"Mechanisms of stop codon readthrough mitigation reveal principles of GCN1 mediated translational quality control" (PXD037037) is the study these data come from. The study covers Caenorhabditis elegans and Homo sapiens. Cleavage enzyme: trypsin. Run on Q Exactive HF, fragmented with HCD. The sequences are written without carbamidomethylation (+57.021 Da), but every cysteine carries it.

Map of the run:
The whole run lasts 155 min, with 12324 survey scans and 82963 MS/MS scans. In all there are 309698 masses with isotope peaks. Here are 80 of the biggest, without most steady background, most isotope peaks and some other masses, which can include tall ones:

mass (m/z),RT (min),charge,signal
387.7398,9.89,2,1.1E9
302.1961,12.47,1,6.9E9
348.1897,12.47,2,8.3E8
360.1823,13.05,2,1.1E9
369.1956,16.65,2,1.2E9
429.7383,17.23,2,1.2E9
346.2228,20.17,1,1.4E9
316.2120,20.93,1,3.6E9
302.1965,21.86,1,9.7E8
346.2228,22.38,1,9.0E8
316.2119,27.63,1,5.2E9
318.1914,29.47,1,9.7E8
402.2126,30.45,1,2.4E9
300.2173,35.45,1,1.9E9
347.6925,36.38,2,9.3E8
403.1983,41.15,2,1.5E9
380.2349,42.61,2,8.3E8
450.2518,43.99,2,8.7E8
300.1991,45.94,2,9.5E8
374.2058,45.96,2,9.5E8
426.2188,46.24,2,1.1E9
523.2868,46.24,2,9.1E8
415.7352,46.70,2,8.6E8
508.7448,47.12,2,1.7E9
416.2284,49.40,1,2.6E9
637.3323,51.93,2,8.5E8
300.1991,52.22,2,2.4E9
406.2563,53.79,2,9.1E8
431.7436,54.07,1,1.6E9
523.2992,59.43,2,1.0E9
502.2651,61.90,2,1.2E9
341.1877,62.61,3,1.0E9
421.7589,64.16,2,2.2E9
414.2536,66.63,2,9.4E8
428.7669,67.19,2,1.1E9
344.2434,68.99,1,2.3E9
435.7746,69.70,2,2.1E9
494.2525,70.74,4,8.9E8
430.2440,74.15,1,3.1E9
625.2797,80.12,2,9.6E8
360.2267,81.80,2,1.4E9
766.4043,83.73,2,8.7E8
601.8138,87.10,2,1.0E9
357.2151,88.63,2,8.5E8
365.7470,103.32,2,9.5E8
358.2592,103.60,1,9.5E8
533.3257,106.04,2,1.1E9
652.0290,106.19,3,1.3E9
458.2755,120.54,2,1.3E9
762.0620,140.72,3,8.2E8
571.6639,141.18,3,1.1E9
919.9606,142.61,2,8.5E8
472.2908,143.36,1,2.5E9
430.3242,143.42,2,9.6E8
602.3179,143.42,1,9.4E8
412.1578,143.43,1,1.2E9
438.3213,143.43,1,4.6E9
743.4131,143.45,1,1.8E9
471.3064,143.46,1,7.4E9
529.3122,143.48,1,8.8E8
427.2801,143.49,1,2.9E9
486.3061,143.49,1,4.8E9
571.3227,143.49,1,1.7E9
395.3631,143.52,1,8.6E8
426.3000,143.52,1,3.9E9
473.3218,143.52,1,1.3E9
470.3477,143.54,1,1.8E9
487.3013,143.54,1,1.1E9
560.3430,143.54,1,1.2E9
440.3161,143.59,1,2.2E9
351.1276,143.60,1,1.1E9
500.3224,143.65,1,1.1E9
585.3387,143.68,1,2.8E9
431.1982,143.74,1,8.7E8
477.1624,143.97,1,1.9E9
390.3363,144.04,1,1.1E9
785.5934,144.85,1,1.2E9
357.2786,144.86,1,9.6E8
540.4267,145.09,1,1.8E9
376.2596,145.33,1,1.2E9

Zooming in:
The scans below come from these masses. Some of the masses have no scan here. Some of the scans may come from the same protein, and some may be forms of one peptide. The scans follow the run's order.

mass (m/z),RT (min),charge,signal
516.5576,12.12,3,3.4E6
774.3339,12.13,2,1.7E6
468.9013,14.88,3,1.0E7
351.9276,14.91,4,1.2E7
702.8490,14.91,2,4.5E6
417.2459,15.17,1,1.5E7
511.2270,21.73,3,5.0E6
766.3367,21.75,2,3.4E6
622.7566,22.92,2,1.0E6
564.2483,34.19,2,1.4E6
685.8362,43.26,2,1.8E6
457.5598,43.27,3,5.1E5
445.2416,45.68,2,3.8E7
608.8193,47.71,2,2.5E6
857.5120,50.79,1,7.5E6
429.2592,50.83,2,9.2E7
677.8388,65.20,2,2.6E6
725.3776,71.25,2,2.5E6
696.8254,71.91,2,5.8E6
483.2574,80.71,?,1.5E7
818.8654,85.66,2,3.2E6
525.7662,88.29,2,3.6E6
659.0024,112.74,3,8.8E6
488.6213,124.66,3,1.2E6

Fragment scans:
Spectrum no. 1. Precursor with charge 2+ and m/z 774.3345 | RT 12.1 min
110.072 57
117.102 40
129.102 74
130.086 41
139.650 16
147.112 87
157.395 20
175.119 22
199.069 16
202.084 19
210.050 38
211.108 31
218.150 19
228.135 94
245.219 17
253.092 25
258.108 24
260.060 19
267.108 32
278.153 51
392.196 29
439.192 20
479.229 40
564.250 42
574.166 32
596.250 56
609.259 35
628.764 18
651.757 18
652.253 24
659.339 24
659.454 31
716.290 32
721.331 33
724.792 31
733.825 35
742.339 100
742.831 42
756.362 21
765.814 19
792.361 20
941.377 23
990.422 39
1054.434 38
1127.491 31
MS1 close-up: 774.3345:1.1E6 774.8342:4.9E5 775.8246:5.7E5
Ions assigned:
Imm-H 110.072
y1-H2O 129.102
y1-NH3 130.086
y1 147.112
internal SN 202.084
b2-NH3 211.108
b2 228.135
internal HD 253.092
internal QE 258.108
internal EH 267.108
y2 278.153
y3 392.196
y4 479.229
y10-CH4SO 2+ 564.250
y10 2+ 596.250
b5 609.259
y11-H2O 2+ 651.757
y11-NH3 2+ 652.253
y12-NH3 2+ 716.290
y6 721.331
y12 2+ 724.792
p-NH3 2+ 765.814
y7 792.361
b8 941.377
y9 1054.434
y10-CH4SO 1127.491
Potential peptides: {"VQEHDM[Oxidation]ANQSNMK": "99%"}
Source protein: T20D4.11-like domain-containing protein (CELE_ZK105.1, Q965Z4)

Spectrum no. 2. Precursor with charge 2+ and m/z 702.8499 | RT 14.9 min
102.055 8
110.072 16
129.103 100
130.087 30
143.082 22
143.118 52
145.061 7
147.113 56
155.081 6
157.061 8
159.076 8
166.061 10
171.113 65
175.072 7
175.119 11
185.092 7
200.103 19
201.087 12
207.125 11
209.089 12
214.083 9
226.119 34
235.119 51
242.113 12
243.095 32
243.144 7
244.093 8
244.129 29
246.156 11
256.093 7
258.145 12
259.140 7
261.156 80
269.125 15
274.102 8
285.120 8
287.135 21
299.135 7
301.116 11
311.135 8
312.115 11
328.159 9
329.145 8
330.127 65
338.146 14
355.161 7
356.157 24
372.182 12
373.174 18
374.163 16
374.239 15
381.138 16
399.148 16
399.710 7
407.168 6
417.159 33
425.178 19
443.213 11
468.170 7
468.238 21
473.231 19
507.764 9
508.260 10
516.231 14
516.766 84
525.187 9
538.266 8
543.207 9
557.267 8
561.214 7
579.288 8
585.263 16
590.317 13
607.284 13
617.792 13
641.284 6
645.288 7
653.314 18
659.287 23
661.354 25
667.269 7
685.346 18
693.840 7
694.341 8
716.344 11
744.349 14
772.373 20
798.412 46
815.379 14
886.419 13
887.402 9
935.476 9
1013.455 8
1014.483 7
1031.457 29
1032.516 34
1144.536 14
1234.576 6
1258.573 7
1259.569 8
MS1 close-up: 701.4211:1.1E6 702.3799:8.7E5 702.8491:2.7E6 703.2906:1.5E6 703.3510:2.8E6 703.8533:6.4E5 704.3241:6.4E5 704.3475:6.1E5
Ions assigned:
Imm-E 102.055
Imm-H 110.072
y1-H2O 129.103
y1-NH3 130.087
a2 143.118
y1 147.113
internal AS 159.076
b2 171.113
internal PH-CO 207.125
internal PH 235.119
y2-H2O 243.144
y2-NH3 244.129
internal ASD-H2O 256.093
b3 258.145
y2 261.156
internal ASD 274.102
b4-H2O 355.161
b4 373.174
y3 374.239
y7 2+ 399.710
internal HASE 425.178
internal PHHA 443.213
y8 2+ 468.238
y9-H2O 2+ 507.764
y9-NH3 2+ 508.260
b10 2+ 516.231
y9 2+ 516.766
a6 579.288
y5 590.317
b6 607.284
y11 2+ 617.792
y12 2+ 653.314
internal PHHASE 659.287
y6 661.354
p-H2O 2+ 693.840
p-NH3 2+ 694.341
a7 716.344
b7 744.349
y7 798.412
b8 815.379
y8 935.476
b10-H2O 1013.455
b10 1031.457
y9 1032.516
b11 1144.536
y11 1234.576
b12 1258.573
b12 M+1 1259.569
Potential peptides: {"VASDPHHASEINK": "99%"}
Source protein: K Homology domain-containing protein (nova-1, A0A4V0ILI5)

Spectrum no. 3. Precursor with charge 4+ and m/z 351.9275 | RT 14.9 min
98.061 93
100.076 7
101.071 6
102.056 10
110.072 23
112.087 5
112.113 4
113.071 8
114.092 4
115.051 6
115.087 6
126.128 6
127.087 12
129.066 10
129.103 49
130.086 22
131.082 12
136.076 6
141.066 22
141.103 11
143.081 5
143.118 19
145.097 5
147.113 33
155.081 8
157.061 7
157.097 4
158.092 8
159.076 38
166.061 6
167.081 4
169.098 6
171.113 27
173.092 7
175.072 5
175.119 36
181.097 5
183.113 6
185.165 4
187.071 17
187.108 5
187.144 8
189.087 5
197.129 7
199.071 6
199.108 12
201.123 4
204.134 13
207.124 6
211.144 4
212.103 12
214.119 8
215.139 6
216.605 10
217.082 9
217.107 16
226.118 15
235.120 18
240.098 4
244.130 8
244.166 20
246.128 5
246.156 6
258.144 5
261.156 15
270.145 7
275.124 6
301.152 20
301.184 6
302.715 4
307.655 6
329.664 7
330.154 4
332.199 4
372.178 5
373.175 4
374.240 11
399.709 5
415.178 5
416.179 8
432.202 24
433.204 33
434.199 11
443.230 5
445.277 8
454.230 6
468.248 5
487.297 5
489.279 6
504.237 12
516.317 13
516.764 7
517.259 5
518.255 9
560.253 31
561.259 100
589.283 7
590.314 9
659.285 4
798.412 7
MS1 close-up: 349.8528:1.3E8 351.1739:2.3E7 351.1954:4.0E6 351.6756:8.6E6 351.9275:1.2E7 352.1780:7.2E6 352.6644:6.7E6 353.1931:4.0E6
Same neutral mass as scan 2, at another charge and at about the same time. Shared peaks include that scan's b4, y1, y2, y3, y5, y7, y7 2+ and y9 2+.
Ions assigned:
Imm-E 102.056
Imm-H 110.072
y1-H2O 129.103
y1-NH3 130.086
y2 2+ 131.082
a2 143.118
y1 147.113
b2 171.113
y2-NH3 244.130
b3 258.144
y2 261.156
b4 373.175
y3 374.240
y7 2+ 399.709
y9 2+ 516.764
y5 590.314
y7 798.412
Potential peptides: {"VASDPHHASEINK": "99%"}
Source protein: K Homology domain-containing protein (nova-1, A0A4V0ILI5)

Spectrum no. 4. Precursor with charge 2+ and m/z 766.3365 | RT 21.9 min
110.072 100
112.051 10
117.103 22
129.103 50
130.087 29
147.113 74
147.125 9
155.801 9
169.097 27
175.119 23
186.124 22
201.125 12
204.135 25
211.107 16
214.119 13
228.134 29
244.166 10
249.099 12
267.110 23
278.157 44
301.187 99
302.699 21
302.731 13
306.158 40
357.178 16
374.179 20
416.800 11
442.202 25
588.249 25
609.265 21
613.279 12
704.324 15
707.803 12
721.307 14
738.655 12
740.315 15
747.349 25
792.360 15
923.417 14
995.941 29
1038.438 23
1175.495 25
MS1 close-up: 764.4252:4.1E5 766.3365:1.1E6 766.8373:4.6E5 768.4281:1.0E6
Against scan 1, this peptide measures about 16.00 Da lighter. The peaks in common include that scan's b2, b5, y1, y2 and y7. Shifted by that mass, divided by the ion's charge: scan 1's y9 to 1038.438, y10 2+ to 588.249.
Ions assigned:
Imm-H 110.072
y1-H2O 129.103
y1-NH3 130.087
y1 147.113
b2-NH3 211.107
b2 228.134
internal EH-H2O 249.099
internal EH 267.110
y2 278.157
b3 357.178
y10 2+ 588.249
b5 609.265
y12-H2O 2+ 707.803
b6 740.315
y7 792.360
y8 923.417
y9 1038.438
y10 1175.495
Potential peptides: {"VQEHDMANQSNMK": "99%"}
Source protein: T20D4.11-like domain-containing protein (CELE_ZK105.1, Q965Z4)

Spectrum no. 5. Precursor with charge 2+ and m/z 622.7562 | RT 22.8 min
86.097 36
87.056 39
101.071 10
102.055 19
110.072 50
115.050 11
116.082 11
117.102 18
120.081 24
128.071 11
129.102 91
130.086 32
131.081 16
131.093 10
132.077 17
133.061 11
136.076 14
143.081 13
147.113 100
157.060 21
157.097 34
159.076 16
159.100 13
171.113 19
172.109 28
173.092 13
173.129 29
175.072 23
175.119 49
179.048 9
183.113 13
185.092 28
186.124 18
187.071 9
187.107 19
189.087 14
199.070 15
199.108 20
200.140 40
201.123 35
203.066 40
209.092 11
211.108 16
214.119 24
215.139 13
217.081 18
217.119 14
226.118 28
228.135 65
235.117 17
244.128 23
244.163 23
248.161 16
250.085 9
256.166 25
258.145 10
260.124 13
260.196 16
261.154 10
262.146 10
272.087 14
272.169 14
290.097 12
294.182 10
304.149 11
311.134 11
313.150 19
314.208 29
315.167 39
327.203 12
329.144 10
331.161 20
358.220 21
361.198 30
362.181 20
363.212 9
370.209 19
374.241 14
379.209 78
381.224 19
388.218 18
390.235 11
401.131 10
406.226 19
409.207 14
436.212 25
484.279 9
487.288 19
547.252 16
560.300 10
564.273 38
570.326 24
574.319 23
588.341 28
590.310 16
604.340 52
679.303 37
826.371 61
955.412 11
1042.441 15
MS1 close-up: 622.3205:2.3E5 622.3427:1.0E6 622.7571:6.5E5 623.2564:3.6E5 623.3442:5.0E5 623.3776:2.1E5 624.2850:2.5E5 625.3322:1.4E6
Ions assigned:
Imm-Q 101.071
Imm-E 102.055
Imm-F 120.081
a2 175.072
y1 175.119
b2 203.066
y2 262.146
b3-H2O 272.087
b3 290.097
b4-H2O 401.131
y4 436.212
y5-NH3 547.252
y5 564.273
y6 679.303
y7 826.371
y8 955.412
y9 1042.441
Potential peptides: {"SDSEFDQSSSR": "99%"}
Source protein: ALG-1 (ain-2, H2KY58)

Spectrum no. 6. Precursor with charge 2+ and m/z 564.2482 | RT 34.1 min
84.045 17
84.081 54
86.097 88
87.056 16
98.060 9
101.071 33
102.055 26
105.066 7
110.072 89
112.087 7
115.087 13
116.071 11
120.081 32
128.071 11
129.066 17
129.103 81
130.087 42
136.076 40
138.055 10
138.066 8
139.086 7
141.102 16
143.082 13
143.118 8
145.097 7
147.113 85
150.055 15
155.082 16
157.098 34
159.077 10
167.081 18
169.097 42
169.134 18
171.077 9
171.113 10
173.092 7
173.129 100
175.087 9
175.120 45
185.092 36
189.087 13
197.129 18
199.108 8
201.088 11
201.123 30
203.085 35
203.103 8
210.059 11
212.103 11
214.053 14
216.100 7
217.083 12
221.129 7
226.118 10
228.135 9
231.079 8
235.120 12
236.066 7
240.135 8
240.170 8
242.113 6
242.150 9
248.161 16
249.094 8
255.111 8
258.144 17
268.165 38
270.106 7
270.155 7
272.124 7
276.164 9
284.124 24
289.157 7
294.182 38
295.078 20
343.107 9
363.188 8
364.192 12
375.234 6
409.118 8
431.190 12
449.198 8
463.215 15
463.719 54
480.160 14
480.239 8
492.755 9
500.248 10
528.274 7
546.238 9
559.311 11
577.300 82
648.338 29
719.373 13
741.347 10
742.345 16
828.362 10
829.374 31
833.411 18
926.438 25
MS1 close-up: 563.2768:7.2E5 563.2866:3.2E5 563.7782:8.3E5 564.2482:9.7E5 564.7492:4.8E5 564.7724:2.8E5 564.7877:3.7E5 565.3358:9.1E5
Ions assigned:
Imm-E-H2O 84.045
Imm-K-NH3 84.081
Imm-N 87.056
Imm-E 102.055
Imm-F 120.081
y1-H2O 129.103
y1-NH3 130.087
y1 147.113
internal APG 226.118
b2-CH4SO 231.079
internal AAP 240.135
internal PGE 284.124
y5 2+ 289.157
y2 294.182
b2 295.078
b3 409.118
y4-NH3 463.215
b4 480.160
y5 577.300
y6 648.338
y7 719.373
y8 833.411
Potential peptides: {"M[Oxidation]M[Oxidation]NAAPGEFK": "99%"}
Source protein: Mitochondrial dicarboxylate carrier (slc-25a10, G5EE96)

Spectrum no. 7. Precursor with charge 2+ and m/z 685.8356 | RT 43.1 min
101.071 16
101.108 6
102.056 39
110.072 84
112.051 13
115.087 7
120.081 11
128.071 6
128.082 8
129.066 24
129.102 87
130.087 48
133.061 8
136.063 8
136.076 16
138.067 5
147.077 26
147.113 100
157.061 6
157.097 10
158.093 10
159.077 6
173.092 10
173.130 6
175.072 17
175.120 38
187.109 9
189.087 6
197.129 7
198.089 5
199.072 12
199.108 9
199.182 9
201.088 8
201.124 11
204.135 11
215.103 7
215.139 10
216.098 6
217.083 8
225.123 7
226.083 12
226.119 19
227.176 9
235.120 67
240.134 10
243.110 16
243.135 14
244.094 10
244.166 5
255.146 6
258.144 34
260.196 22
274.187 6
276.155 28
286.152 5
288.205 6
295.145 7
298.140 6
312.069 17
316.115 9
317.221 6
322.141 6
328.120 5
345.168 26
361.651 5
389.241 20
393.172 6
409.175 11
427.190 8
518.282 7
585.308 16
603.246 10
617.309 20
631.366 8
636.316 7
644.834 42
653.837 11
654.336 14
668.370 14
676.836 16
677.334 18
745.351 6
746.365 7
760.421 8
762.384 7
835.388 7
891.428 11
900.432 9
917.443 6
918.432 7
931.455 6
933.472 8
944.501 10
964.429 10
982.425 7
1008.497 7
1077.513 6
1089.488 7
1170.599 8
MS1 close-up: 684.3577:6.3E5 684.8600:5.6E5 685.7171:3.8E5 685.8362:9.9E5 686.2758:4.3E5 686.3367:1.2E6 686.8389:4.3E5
Ions assigned:
Imm-Q 101.071
Imm-K 101.108
Imm-E 102.056
Imm-H 110.072
y1-H2O 129.102
y1-NH3 130.087
y1 147.113
b2 235.120
y2-H2O 258.144
y2 276.155
b3-H2O 345.168
b6-H2O 2+ 361.651
y3 389.241
b7 2+ 427.190
y4 518.282
y10-CH4SO 2+ 585.308
internal PQM[Oxidation]TE 603.246
y10 2+ 617.309
y5 631.366
p-CH4SO 2+ 653.837
p-CH4SO 2+ M+1 654.336
p-H2O 2+ 676.836
p-NH3 2+ 677.334
y6 760.421
b7-H2O 835.388
b8-CH4SO 918.432
y8-CH4SO 944.501
b8-H2O 964.429
b8 982.425
y8 1008.497
b9-H2O 1077.513
Potential peptides: {"HPQM[Oxidation]TEIELEK": "99%"}
Source protein: Major facilitator superfamily (MFS) profile domain-containing protein (CELE_Y15E3A.4, Q9U2R3)

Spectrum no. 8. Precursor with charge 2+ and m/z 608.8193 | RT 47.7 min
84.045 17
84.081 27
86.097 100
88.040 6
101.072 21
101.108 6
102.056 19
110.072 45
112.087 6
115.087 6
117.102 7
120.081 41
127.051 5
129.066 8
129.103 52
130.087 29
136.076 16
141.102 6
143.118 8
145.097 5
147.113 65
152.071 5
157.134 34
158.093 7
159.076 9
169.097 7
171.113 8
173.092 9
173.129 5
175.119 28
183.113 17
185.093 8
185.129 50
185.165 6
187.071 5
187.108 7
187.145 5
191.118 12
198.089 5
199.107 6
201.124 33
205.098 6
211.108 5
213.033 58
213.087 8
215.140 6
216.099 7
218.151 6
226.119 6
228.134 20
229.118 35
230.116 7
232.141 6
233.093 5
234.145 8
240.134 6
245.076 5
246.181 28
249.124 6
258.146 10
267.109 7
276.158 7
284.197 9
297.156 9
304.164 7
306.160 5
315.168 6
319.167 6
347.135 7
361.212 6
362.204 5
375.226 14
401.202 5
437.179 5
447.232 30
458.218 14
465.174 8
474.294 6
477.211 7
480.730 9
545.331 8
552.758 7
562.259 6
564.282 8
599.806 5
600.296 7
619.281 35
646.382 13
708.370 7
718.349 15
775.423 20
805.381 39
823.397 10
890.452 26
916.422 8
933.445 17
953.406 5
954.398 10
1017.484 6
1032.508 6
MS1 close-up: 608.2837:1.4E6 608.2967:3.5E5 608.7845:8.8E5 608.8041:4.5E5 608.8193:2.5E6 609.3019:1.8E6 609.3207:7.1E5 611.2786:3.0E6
Ions assigned:
Imm-Q-NH3 84.045
Imm-L/I 86.097
Imm-Q 101.072
Imm-R-NH3 112.087
a2 157.134
y1-NH3 158.093
y1 175.119
b2 185.129
internal GAS-H2O 198.089
internal GAS 216.099
y2 232.141
b3 284.197
internal VQS-H2O 297.156
internal VQS 315.168
y5 447.232
y10-H2O 2+ 458.218
y6 562.259
y7 619.281
y8 718.349
y9 805.381
y10-NH3 916.422
y10 933.445
y11 1032.508
Potential peptides: {"ALVQSVGN[Deamidated]GASGR": "99%"}
Source protein: Histone H1.2 (hil-2, P15796)

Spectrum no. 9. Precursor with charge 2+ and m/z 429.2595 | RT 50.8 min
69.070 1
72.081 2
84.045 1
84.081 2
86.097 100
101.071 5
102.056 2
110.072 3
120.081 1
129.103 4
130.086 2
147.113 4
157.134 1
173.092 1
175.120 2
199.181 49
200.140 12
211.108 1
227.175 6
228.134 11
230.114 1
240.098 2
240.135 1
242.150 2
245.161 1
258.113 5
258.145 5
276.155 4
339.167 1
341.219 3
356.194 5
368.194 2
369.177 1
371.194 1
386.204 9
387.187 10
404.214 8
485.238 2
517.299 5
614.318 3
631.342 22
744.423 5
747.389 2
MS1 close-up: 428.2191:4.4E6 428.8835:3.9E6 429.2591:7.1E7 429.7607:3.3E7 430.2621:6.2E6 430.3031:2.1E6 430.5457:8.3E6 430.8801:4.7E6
Ions assigned:
Imm-E-H2O 84.045
Imm-K-NH3 84.081
Imm-L/I 86.097
Imm-Q 101.071
Imm-E 102.056
y1-H2O 129.103
y1-NH3 130.086
y1 147.113
a2 199.181
internal IN-CO 200.140
b2 227.175
internal IN 228.134
internal IQ 242.150
y2-H2O 258.145
y2 276.155
b3 341.219
internal NIQ 356.194
internal IQE 371.194
y3-H2O 386.204
y3-NH3 387.187
y3 404.214
internal NIQE 485.238
y4 517.299
y5-NH3 614.318
y5 631.342
y6 744.423
Potential peptides: {"LINIQEK": "95%"}
Source protein: T20D4.11-like domain-containing protein (CELE_ZK105.1, Q965Z4)

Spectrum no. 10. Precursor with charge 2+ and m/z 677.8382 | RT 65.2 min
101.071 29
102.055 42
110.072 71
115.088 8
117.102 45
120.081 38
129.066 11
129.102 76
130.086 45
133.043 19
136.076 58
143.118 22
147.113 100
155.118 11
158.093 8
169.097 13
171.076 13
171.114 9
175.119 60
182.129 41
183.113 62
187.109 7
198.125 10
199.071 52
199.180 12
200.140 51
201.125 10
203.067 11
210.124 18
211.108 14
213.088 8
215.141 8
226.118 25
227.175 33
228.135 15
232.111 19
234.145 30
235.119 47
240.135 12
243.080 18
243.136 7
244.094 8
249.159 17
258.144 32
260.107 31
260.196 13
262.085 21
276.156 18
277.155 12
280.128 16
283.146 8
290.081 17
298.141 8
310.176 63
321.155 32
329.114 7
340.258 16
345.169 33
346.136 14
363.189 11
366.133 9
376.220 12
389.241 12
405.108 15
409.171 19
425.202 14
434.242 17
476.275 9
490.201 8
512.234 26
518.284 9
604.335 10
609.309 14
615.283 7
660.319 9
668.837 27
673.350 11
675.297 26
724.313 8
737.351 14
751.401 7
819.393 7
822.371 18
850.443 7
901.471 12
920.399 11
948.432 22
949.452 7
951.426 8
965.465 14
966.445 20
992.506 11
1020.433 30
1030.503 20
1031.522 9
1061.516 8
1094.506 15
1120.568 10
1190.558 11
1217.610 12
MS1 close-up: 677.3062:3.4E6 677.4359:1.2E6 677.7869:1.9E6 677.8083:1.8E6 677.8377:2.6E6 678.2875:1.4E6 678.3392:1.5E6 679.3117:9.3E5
Compared with scan 7, the neutral mass is about 15.99 Da lighter. Recurring here: scan 7's b2, y1, y2, y3 and y4. Shifted by that mass, divided by the ion's charge: scan 7's b8 to 966.445, y8 to 992.506, y10 2+ to 609.309.
Ions assigned:
Imm-Q 101.071
Imm-E 102.055
Imm-H 110.072
y1-H2O 129.102
y1-NH3 130.086
y1 147.113
b2 235.119
y2-H2O 258.144
y2 276.156
b5 2+ 298.141
b3-H2O 345.169
y3 389.241
internal QMTE 490.201
y4 518.284
y10 2+ 609.309
p-H2O 2+ 668.837
b6 724.313
b7-H2O 819.393
b8-H2O 948.432
b8 966.445
y8 992.506
b9-H2O 1061.516
y9 1120.568
b10-H2O 1190.558
y10 1217.610
Potential peptides: {"HPQMTEIELEK": "99%"}
Source protein: Major facilitator superfamily (MFS) profile domain-containing protein (CELE_Y15E3A.4, Q9U2R3)
Probable co-eluting peptide: VCEDLNM[Oxidation]LESK (2+), giving y2 234.145, b2 260.107, y3 363.189, y4 476.275, y6 737.351, y8 965.465, y9 1094.506

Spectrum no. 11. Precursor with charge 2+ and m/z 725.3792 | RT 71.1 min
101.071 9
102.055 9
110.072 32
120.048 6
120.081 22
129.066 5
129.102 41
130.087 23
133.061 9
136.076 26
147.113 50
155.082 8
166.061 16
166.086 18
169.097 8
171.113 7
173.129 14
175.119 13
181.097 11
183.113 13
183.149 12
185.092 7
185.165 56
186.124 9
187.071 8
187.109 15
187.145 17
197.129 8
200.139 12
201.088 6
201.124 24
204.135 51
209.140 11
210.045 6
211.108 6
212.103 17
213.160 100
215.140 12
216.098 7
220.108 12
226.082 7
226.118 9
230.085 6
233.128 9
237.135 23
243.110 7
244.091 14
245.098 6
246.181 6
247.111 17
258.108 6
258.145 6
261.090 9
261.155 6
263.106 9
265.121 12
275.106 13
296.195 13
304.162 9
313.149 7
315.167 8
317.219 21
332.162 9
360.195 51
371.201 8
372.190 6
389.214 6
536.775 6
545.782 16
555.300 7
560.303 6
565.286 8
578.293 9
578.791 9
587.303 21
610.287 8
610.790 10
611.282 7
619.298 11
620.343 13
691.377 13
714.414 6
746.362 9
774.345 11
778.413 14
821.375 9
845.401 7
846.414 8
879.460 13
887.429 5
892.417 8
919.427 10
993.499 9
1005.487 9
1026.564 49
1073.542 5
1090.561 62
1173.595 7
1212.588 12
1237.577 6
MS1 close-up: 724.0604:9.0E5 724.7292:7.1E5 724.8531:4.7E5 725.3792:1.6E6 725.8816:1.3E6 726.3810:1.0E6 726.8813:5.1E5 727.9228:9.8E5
Ions assigned:
y1-H2O 129.102
y1-NH3 130.087
y1 147.113
a2 185.165
y2-H2O 186.124
y2-NH3 187.109
y2 204.135
b2 213.160
internal SAG 216.098
b3-CH4SO 296.195
internal PNT 313.149
y3 317.219
b3 360.195
y11-H2O 2+ 536.775
y11 2+ 545.782
y12-CH4SO 2+ 587.303
y12-NH3 2+ 610.790
y12 2+ 619.298
y6 620.343
y7 691.377
y8-CH4SO 714.414
y8 778.413
y9 879.460
b9 887.429
y10 993.499
y11-CH4SO 1026.564
y11 1090.561
y12-CH4SO 1173.595
Potential peptides: {"IVM[Oxidation]PNTSAGM[Oxidation]VIGK": "99%"}
Source protein: K Homology domain-containing protein (nova-1, A0A4V0ILI5)

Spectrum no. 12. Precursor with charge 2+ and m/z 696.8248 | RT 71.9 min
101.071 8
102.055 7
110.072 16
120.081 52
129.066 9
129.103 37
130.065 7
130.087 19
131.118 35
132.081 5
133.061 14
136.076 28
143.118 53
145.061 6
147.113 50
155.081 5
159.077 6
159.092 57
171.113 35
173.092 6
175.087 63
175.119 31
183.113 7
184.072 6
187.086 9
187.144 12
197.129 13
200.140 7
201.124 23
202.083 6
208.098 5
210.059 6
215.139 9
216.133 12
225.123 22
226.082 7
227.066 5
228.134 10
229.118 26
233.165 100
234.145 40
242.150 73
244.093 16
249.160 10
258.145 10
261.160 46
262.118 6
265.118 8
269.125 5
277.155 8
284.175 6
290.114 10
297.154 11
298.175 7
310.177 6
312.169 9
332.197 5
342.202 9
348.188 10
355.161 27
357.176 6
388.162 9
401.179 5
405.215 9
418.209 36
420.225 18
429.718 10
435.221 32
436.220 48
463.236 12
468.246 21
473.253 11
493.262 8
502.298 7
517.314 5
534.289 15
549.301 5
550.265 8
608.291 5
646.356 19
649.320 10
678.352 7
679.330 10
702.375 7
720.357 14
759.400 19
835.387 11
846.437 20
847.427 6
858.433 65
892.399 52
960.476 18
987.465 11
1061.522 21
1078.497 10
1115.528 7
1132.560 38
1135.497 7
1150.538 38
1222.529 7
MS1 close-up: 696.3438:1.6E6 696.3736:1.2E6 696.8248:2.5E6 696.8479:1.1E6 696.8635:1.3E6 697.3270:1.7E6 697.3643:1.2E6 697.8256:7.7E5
Ions assigned:
y1-H2O 129.103
y1-NH3 130.087
a2 143.118
y1 147.113
Imm-W 159.092
b2 171.113
y2-H2O 216.133
y2 234.145
internal GDA 244.093
b3 258.145
b4-H2O 297.154
y3 348.188
internal SGWG 388.162
y4 435.221
y5 534.289
y6 649.320
y7 720.357
y8 835.387
y9 892.399
y11 1135.497
y12 1222.529
Potential peptides: {"GLSGWGDADVSNSK": "99%"}
Source protein: ALG-1 (ain-2, H2KY58)

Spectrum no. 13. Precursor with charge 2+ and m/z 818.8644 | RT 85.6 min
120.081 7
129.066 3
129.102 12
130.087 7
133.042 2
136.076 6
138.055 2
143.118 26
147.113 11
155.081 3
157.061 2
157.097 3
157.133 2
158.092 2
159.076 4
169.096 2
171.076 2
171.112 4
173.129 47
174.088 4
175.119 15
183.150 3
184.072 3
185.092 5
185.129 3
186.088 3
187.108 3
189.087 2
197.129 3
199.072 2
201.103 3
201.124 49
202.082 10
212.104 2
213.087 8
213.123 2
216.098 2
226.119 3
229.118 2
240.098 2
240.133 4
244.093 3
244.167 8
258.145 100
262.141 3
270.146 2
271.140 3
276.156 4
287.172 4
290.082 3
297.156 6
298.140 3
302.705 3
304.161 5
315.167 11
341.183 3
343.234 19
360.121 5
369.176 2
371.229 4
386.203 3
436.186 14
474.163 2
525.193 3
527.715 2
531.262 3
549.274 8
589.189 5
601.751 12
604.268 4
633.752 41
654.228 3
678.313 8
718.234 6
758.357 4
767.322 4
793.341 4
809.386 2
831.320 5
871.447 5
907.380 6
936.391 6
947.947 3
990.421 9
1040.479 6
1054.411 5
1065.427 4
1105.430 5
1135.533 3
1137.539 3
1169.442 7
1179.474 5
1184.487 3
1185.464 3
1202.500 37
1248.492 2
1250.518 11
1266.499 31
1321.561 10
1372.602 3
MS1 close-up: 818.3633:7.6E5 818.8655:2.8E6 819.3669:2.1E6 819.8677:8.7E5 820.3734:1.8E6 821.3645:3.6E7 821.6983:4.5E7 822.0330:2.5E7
Ions assigned:
y1-H2O 129.102
y1-NH3 130.087
Imm-C(cam) 133.042
internal IG-CO 143.118
y1 147.113
internal IG 171.112
a2 173.129
internal PD-CO 185.092
b2 201.124
internal PD 213.087
b3-H2O 240.133
b3 258.145
y2 276.156
internal CE 290.082
a4 343.234
internal PDM[Oxidation] 360.121
b4 371.229
y3 436.186
internal PDM[Oxidation]N 474.163
y8 2+ 527.715
y4-H2O 531.262
y4 549.274
internal PDM[Oxidation]ND 589.189
y10-CH4SO 2+ 601.751
y10 2+ 633.752
y5 678.313
internal PDM[Oxidation]NDE 718.234
y6 793.341
y7 907.380
y8-CH4SO 990.421
y8 1054.411
b11-CH4SO 1137.539
y9 1169.442
y10-CH4SO 1202.500
y10-H2O 1248.492
y10 1266.499
y12-CH4SO 1372.602
Potential peptides: {"SIGIPDM[Oxidation]NDEICEK": "99%"}
Source protein: T20D4.11-like domain-containing protein (CELE_ZK105.1, Q965Z4)

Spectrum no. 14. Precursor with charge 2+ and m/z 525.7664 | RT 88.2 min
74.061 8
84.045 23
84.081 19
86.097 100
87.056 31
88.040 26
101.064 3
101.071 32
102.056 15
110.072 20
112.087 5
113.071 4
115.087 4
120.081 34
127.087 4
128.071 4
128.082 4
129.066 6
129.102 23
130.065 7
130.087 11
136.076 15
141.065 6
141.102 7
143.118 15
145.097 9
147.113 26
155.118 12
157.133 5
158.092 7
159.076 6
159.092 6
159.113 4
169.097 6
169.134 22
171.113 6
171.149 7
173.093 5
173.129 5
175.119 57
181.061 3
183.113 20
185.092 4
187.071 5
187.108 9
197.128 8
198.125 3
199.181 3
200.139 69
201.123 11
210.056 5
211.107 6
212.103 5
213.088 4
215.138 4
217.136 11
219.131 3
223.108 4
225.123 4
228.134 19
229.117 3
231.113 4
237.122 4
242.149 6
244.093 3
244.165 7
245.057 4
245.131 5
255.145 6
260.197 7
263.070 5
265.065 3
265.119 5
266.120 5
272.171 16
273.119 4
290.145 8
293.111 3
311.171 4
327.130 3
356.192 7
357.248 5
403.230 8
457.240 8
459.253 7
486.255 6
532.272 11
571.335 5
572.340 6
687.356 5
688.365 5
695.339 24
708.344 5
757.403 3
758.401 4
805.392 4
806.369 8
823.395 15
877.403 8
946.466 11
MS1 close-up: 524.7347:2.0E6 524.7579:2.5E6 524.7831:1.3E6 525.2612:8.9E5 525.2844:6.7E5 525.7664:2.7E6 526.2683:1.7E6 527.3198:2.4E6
Ions assigned: -
Potential peptides: unidentified

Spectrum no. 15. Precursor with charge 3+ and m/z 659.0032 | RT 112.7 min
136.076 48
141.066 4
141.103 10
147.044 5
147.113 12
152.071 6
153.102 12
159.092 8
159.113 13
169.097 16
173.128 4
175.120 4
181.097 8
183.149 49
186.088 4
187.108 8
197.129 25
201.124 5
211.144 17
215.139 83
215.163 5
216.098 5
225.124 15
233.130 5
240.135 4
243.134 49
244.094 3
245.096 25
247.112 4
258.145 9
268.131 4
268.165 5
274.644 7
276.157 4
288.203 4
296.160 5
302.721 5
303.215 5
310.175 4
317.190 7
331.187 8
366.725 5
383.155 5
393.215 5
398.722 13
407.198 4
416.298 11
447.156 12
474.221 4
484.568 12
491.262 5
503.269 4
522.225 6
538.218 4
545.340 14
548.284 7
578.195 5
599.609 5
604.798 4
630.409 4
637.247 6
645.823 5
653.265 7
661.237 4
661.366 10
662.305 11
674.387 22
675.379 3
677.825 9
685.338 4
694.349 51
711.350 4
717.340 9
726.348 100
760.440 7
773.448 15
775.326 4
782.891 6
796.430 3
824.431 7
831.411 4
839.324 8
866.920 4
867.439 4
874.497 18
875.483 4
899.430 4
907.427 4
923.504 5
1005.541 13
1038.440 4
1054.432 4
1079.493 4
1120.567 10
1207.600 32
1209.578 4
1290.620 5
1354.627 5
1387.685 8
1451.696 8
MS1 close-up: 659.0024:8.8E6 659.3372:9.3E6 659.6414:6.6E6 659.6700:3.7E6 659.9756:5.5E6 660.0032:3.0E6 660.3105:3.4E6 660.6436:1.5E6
Ions assigned:
internal AP-CO 141.103
y1 147.113
internal AP 169.097
internal TV-CO 173.128
internal PL-CO 183.149
internal TV 201.124
internal PL 211.144
a2 215.139
b2-H2O 225.124
b2 243.134
internal PM[Oxidation] 245.096
b3-H2O 296.160
y2 303.215
b4-H2O 393.215
y3 416.298
internal PM[Oxidation]SD 447.156
y8 2+ 503.269
y4 545.340
internal PM[Oxidation]SDM 578.195
y11-CH4SO 2+ 645.823
y5 674.387
y11 2+ 677.825
y12-CH4SO 2+ 694.349
y12-H2O 2+ 717.340
y12 2+ 726.348
y6 773.448
y13 2+ 782.891
y14 2+ 831.411
y15 2+ 866.920
y7 874.497
y8 1005.541
y9 1120.567
y10 1207.600
y11 1354.627
y12-CH4SO 1387.685
y12 1451.696
Potential peptides: {"ELAPLPM[Oxidation]SDMTVEELRK": "99%"}
Source protein: Protein vem-1 (vem-1, Q7YZW5)

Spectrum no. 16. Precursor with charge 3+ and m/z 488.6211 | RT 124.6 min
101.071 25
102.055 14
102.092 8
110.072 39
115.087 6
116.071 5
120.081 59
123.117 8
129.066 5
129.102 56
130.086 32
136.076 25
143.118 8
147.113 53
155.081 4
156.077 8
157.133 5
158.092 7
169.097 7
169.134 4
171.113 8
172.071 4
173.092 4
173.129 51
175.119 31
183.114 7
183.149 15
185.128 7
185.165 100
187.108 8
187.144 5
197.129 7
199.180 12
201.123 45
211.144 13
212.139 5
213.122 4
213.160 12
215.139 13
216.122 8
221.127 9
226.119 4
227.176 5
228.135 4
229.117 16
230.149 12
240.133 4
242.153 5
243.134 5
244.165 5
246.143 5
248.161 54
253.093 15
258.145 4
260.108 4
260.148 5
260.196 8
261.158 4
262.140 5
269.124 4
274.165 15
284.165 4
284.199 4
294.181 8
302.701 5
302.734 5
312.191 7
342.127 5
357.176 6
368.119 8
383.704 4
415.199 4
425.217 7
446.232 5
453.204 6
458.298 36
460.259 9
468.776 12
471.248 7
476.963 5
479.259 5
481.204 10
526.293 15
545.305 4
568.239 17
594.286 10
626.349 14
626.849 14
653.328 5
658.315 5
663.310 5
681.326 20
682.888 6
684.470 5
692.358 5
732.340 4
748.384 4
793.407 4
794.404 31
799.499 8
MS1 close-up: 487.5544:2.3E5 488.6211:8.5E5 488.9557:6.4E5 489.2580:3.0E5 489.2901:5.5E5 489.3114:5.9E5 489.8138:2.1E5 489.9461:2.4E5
Ions assigned:
Imm-H 110.072
y2-NH3 2+ 116.071
y1-H2O 129.102
y1-NH3 130.086
y1 147.113
a2 185.165
b2 213.160
y2-H2O 230.149
y2 248.161
internal PIT-H2O 294.181
internal PIT 312.191
internal DHD 368.119
y4 458.298
y8-NH3 2+ 460.259
y8 2+ 468.776
internal HDLL 479.259
internal IDHD 481.204
y9 2+ 526.293
y11 2+ 626.349
y11 2+ M+1 626.849
y12 2+ 682.888
y6 684.470
y7 799.499
Potential peptides: {"VISIDHDLLPITK": "99%"}
Source protein: LONg (lon-2, Q18530)

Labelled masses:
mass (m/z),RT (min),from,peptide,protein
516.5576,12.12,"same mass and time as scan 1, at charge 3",VQEHDM[Oxidation]ANQSNMK,T20D4.11-like domain-containing protein (Q965Z4)
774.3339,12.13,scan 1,VQEHDM[Oxidation]ANQSNMK,T20D4.11-like domain-containing protein (Q965Z4)
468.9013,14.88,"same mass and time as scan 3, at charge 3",VASDPHHASEINK,nova-1
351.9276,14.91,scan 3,VASDPHHASEINK,nova-1
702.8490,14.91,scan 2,VASDPHHASEINK,nova-1
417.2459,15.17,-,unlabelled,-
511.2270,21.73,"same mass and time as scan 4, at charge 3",VQEHDMANQSNMK,T20D4.11-like domain-containing protein (Q965Z4)
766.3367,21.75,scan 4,VQEHDMANQSNMK,T20D4.11-like domain-containing protein (Q965Z4)
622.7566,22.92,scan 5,SDSEFDQSSSR,ain-2
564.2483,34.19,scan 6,M[Oxidation]M[Oxidation]NAAPGEFK,slc-25a10
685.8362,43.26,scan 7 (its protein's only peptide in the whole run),HPQM[Oxidation]TEIELEK,Major facilitator superfamily (MFS) profile domain-containing protein (Q9U2R3) (rests on one peptide)
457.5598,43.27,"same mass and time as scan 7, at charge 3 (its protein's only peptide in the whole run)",HPQM[Oxidation]TEIELEK,Major facilitator superfamily (MFS) profile domain-containing protein (Q9U2R3) (rests on one peptide)
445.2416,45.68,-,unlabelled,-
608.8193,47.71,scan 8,ALVQSVGN[Deamidated]GASGR,hil-2
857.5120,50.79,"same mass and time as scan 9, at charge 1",LINIQEK,T20D4.11-like domain-containing protein (Q965Z4)
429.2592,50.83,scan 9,LINIQEK,T20D4.11-like domain-containing protein (Q965Z4)
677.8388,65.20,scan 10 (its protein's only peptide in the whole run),HPQMTEIELEK,Major facilitator superfamily (MFS) profile domain-containing protein (Q9U2R3) (rests on one peptide)
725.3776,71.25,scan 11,IVM[Oxidation]PNTSAGM[Oxidation]VIGK,nova-1
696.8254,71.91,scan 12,GLSGWGDADVSNSK,ain-2
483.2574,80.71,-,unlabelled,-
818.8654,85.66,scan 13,SIGIPDM[Oxidation]NDEICEK,T20D4.11-like domain-containing protein (Q965Z4)
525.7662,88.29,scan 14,unlabelled,-
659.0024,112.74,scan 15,ELAPLPM[Oxidation]SDMTVEELRK,vem-1
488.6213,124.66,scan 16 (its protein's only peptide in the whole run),VISIDHDLLPITK,lon-2 (rests on one peptide)

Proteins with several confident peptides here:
- Scans 1, 4, 9 and 13: 3 peptides of T20D4.11-like domain-containing protein (CELE_ZK105.1, Q965Z4). These scans cover residues 48-67 and 132-145 of its 186 residues.
- Scans 2, 3 and 11: 2 peptides of K Homology domain-containing protein (nova-1, A0A4V0ILI5). These scans cover residues 142-155 and 211-223 of its 417 residues.
- Scans 5 and 12: 2 peptides of ALG-1 (ain-2, H2KY58). These scans cover residues 320-333 and 420-430 of its 748 residues.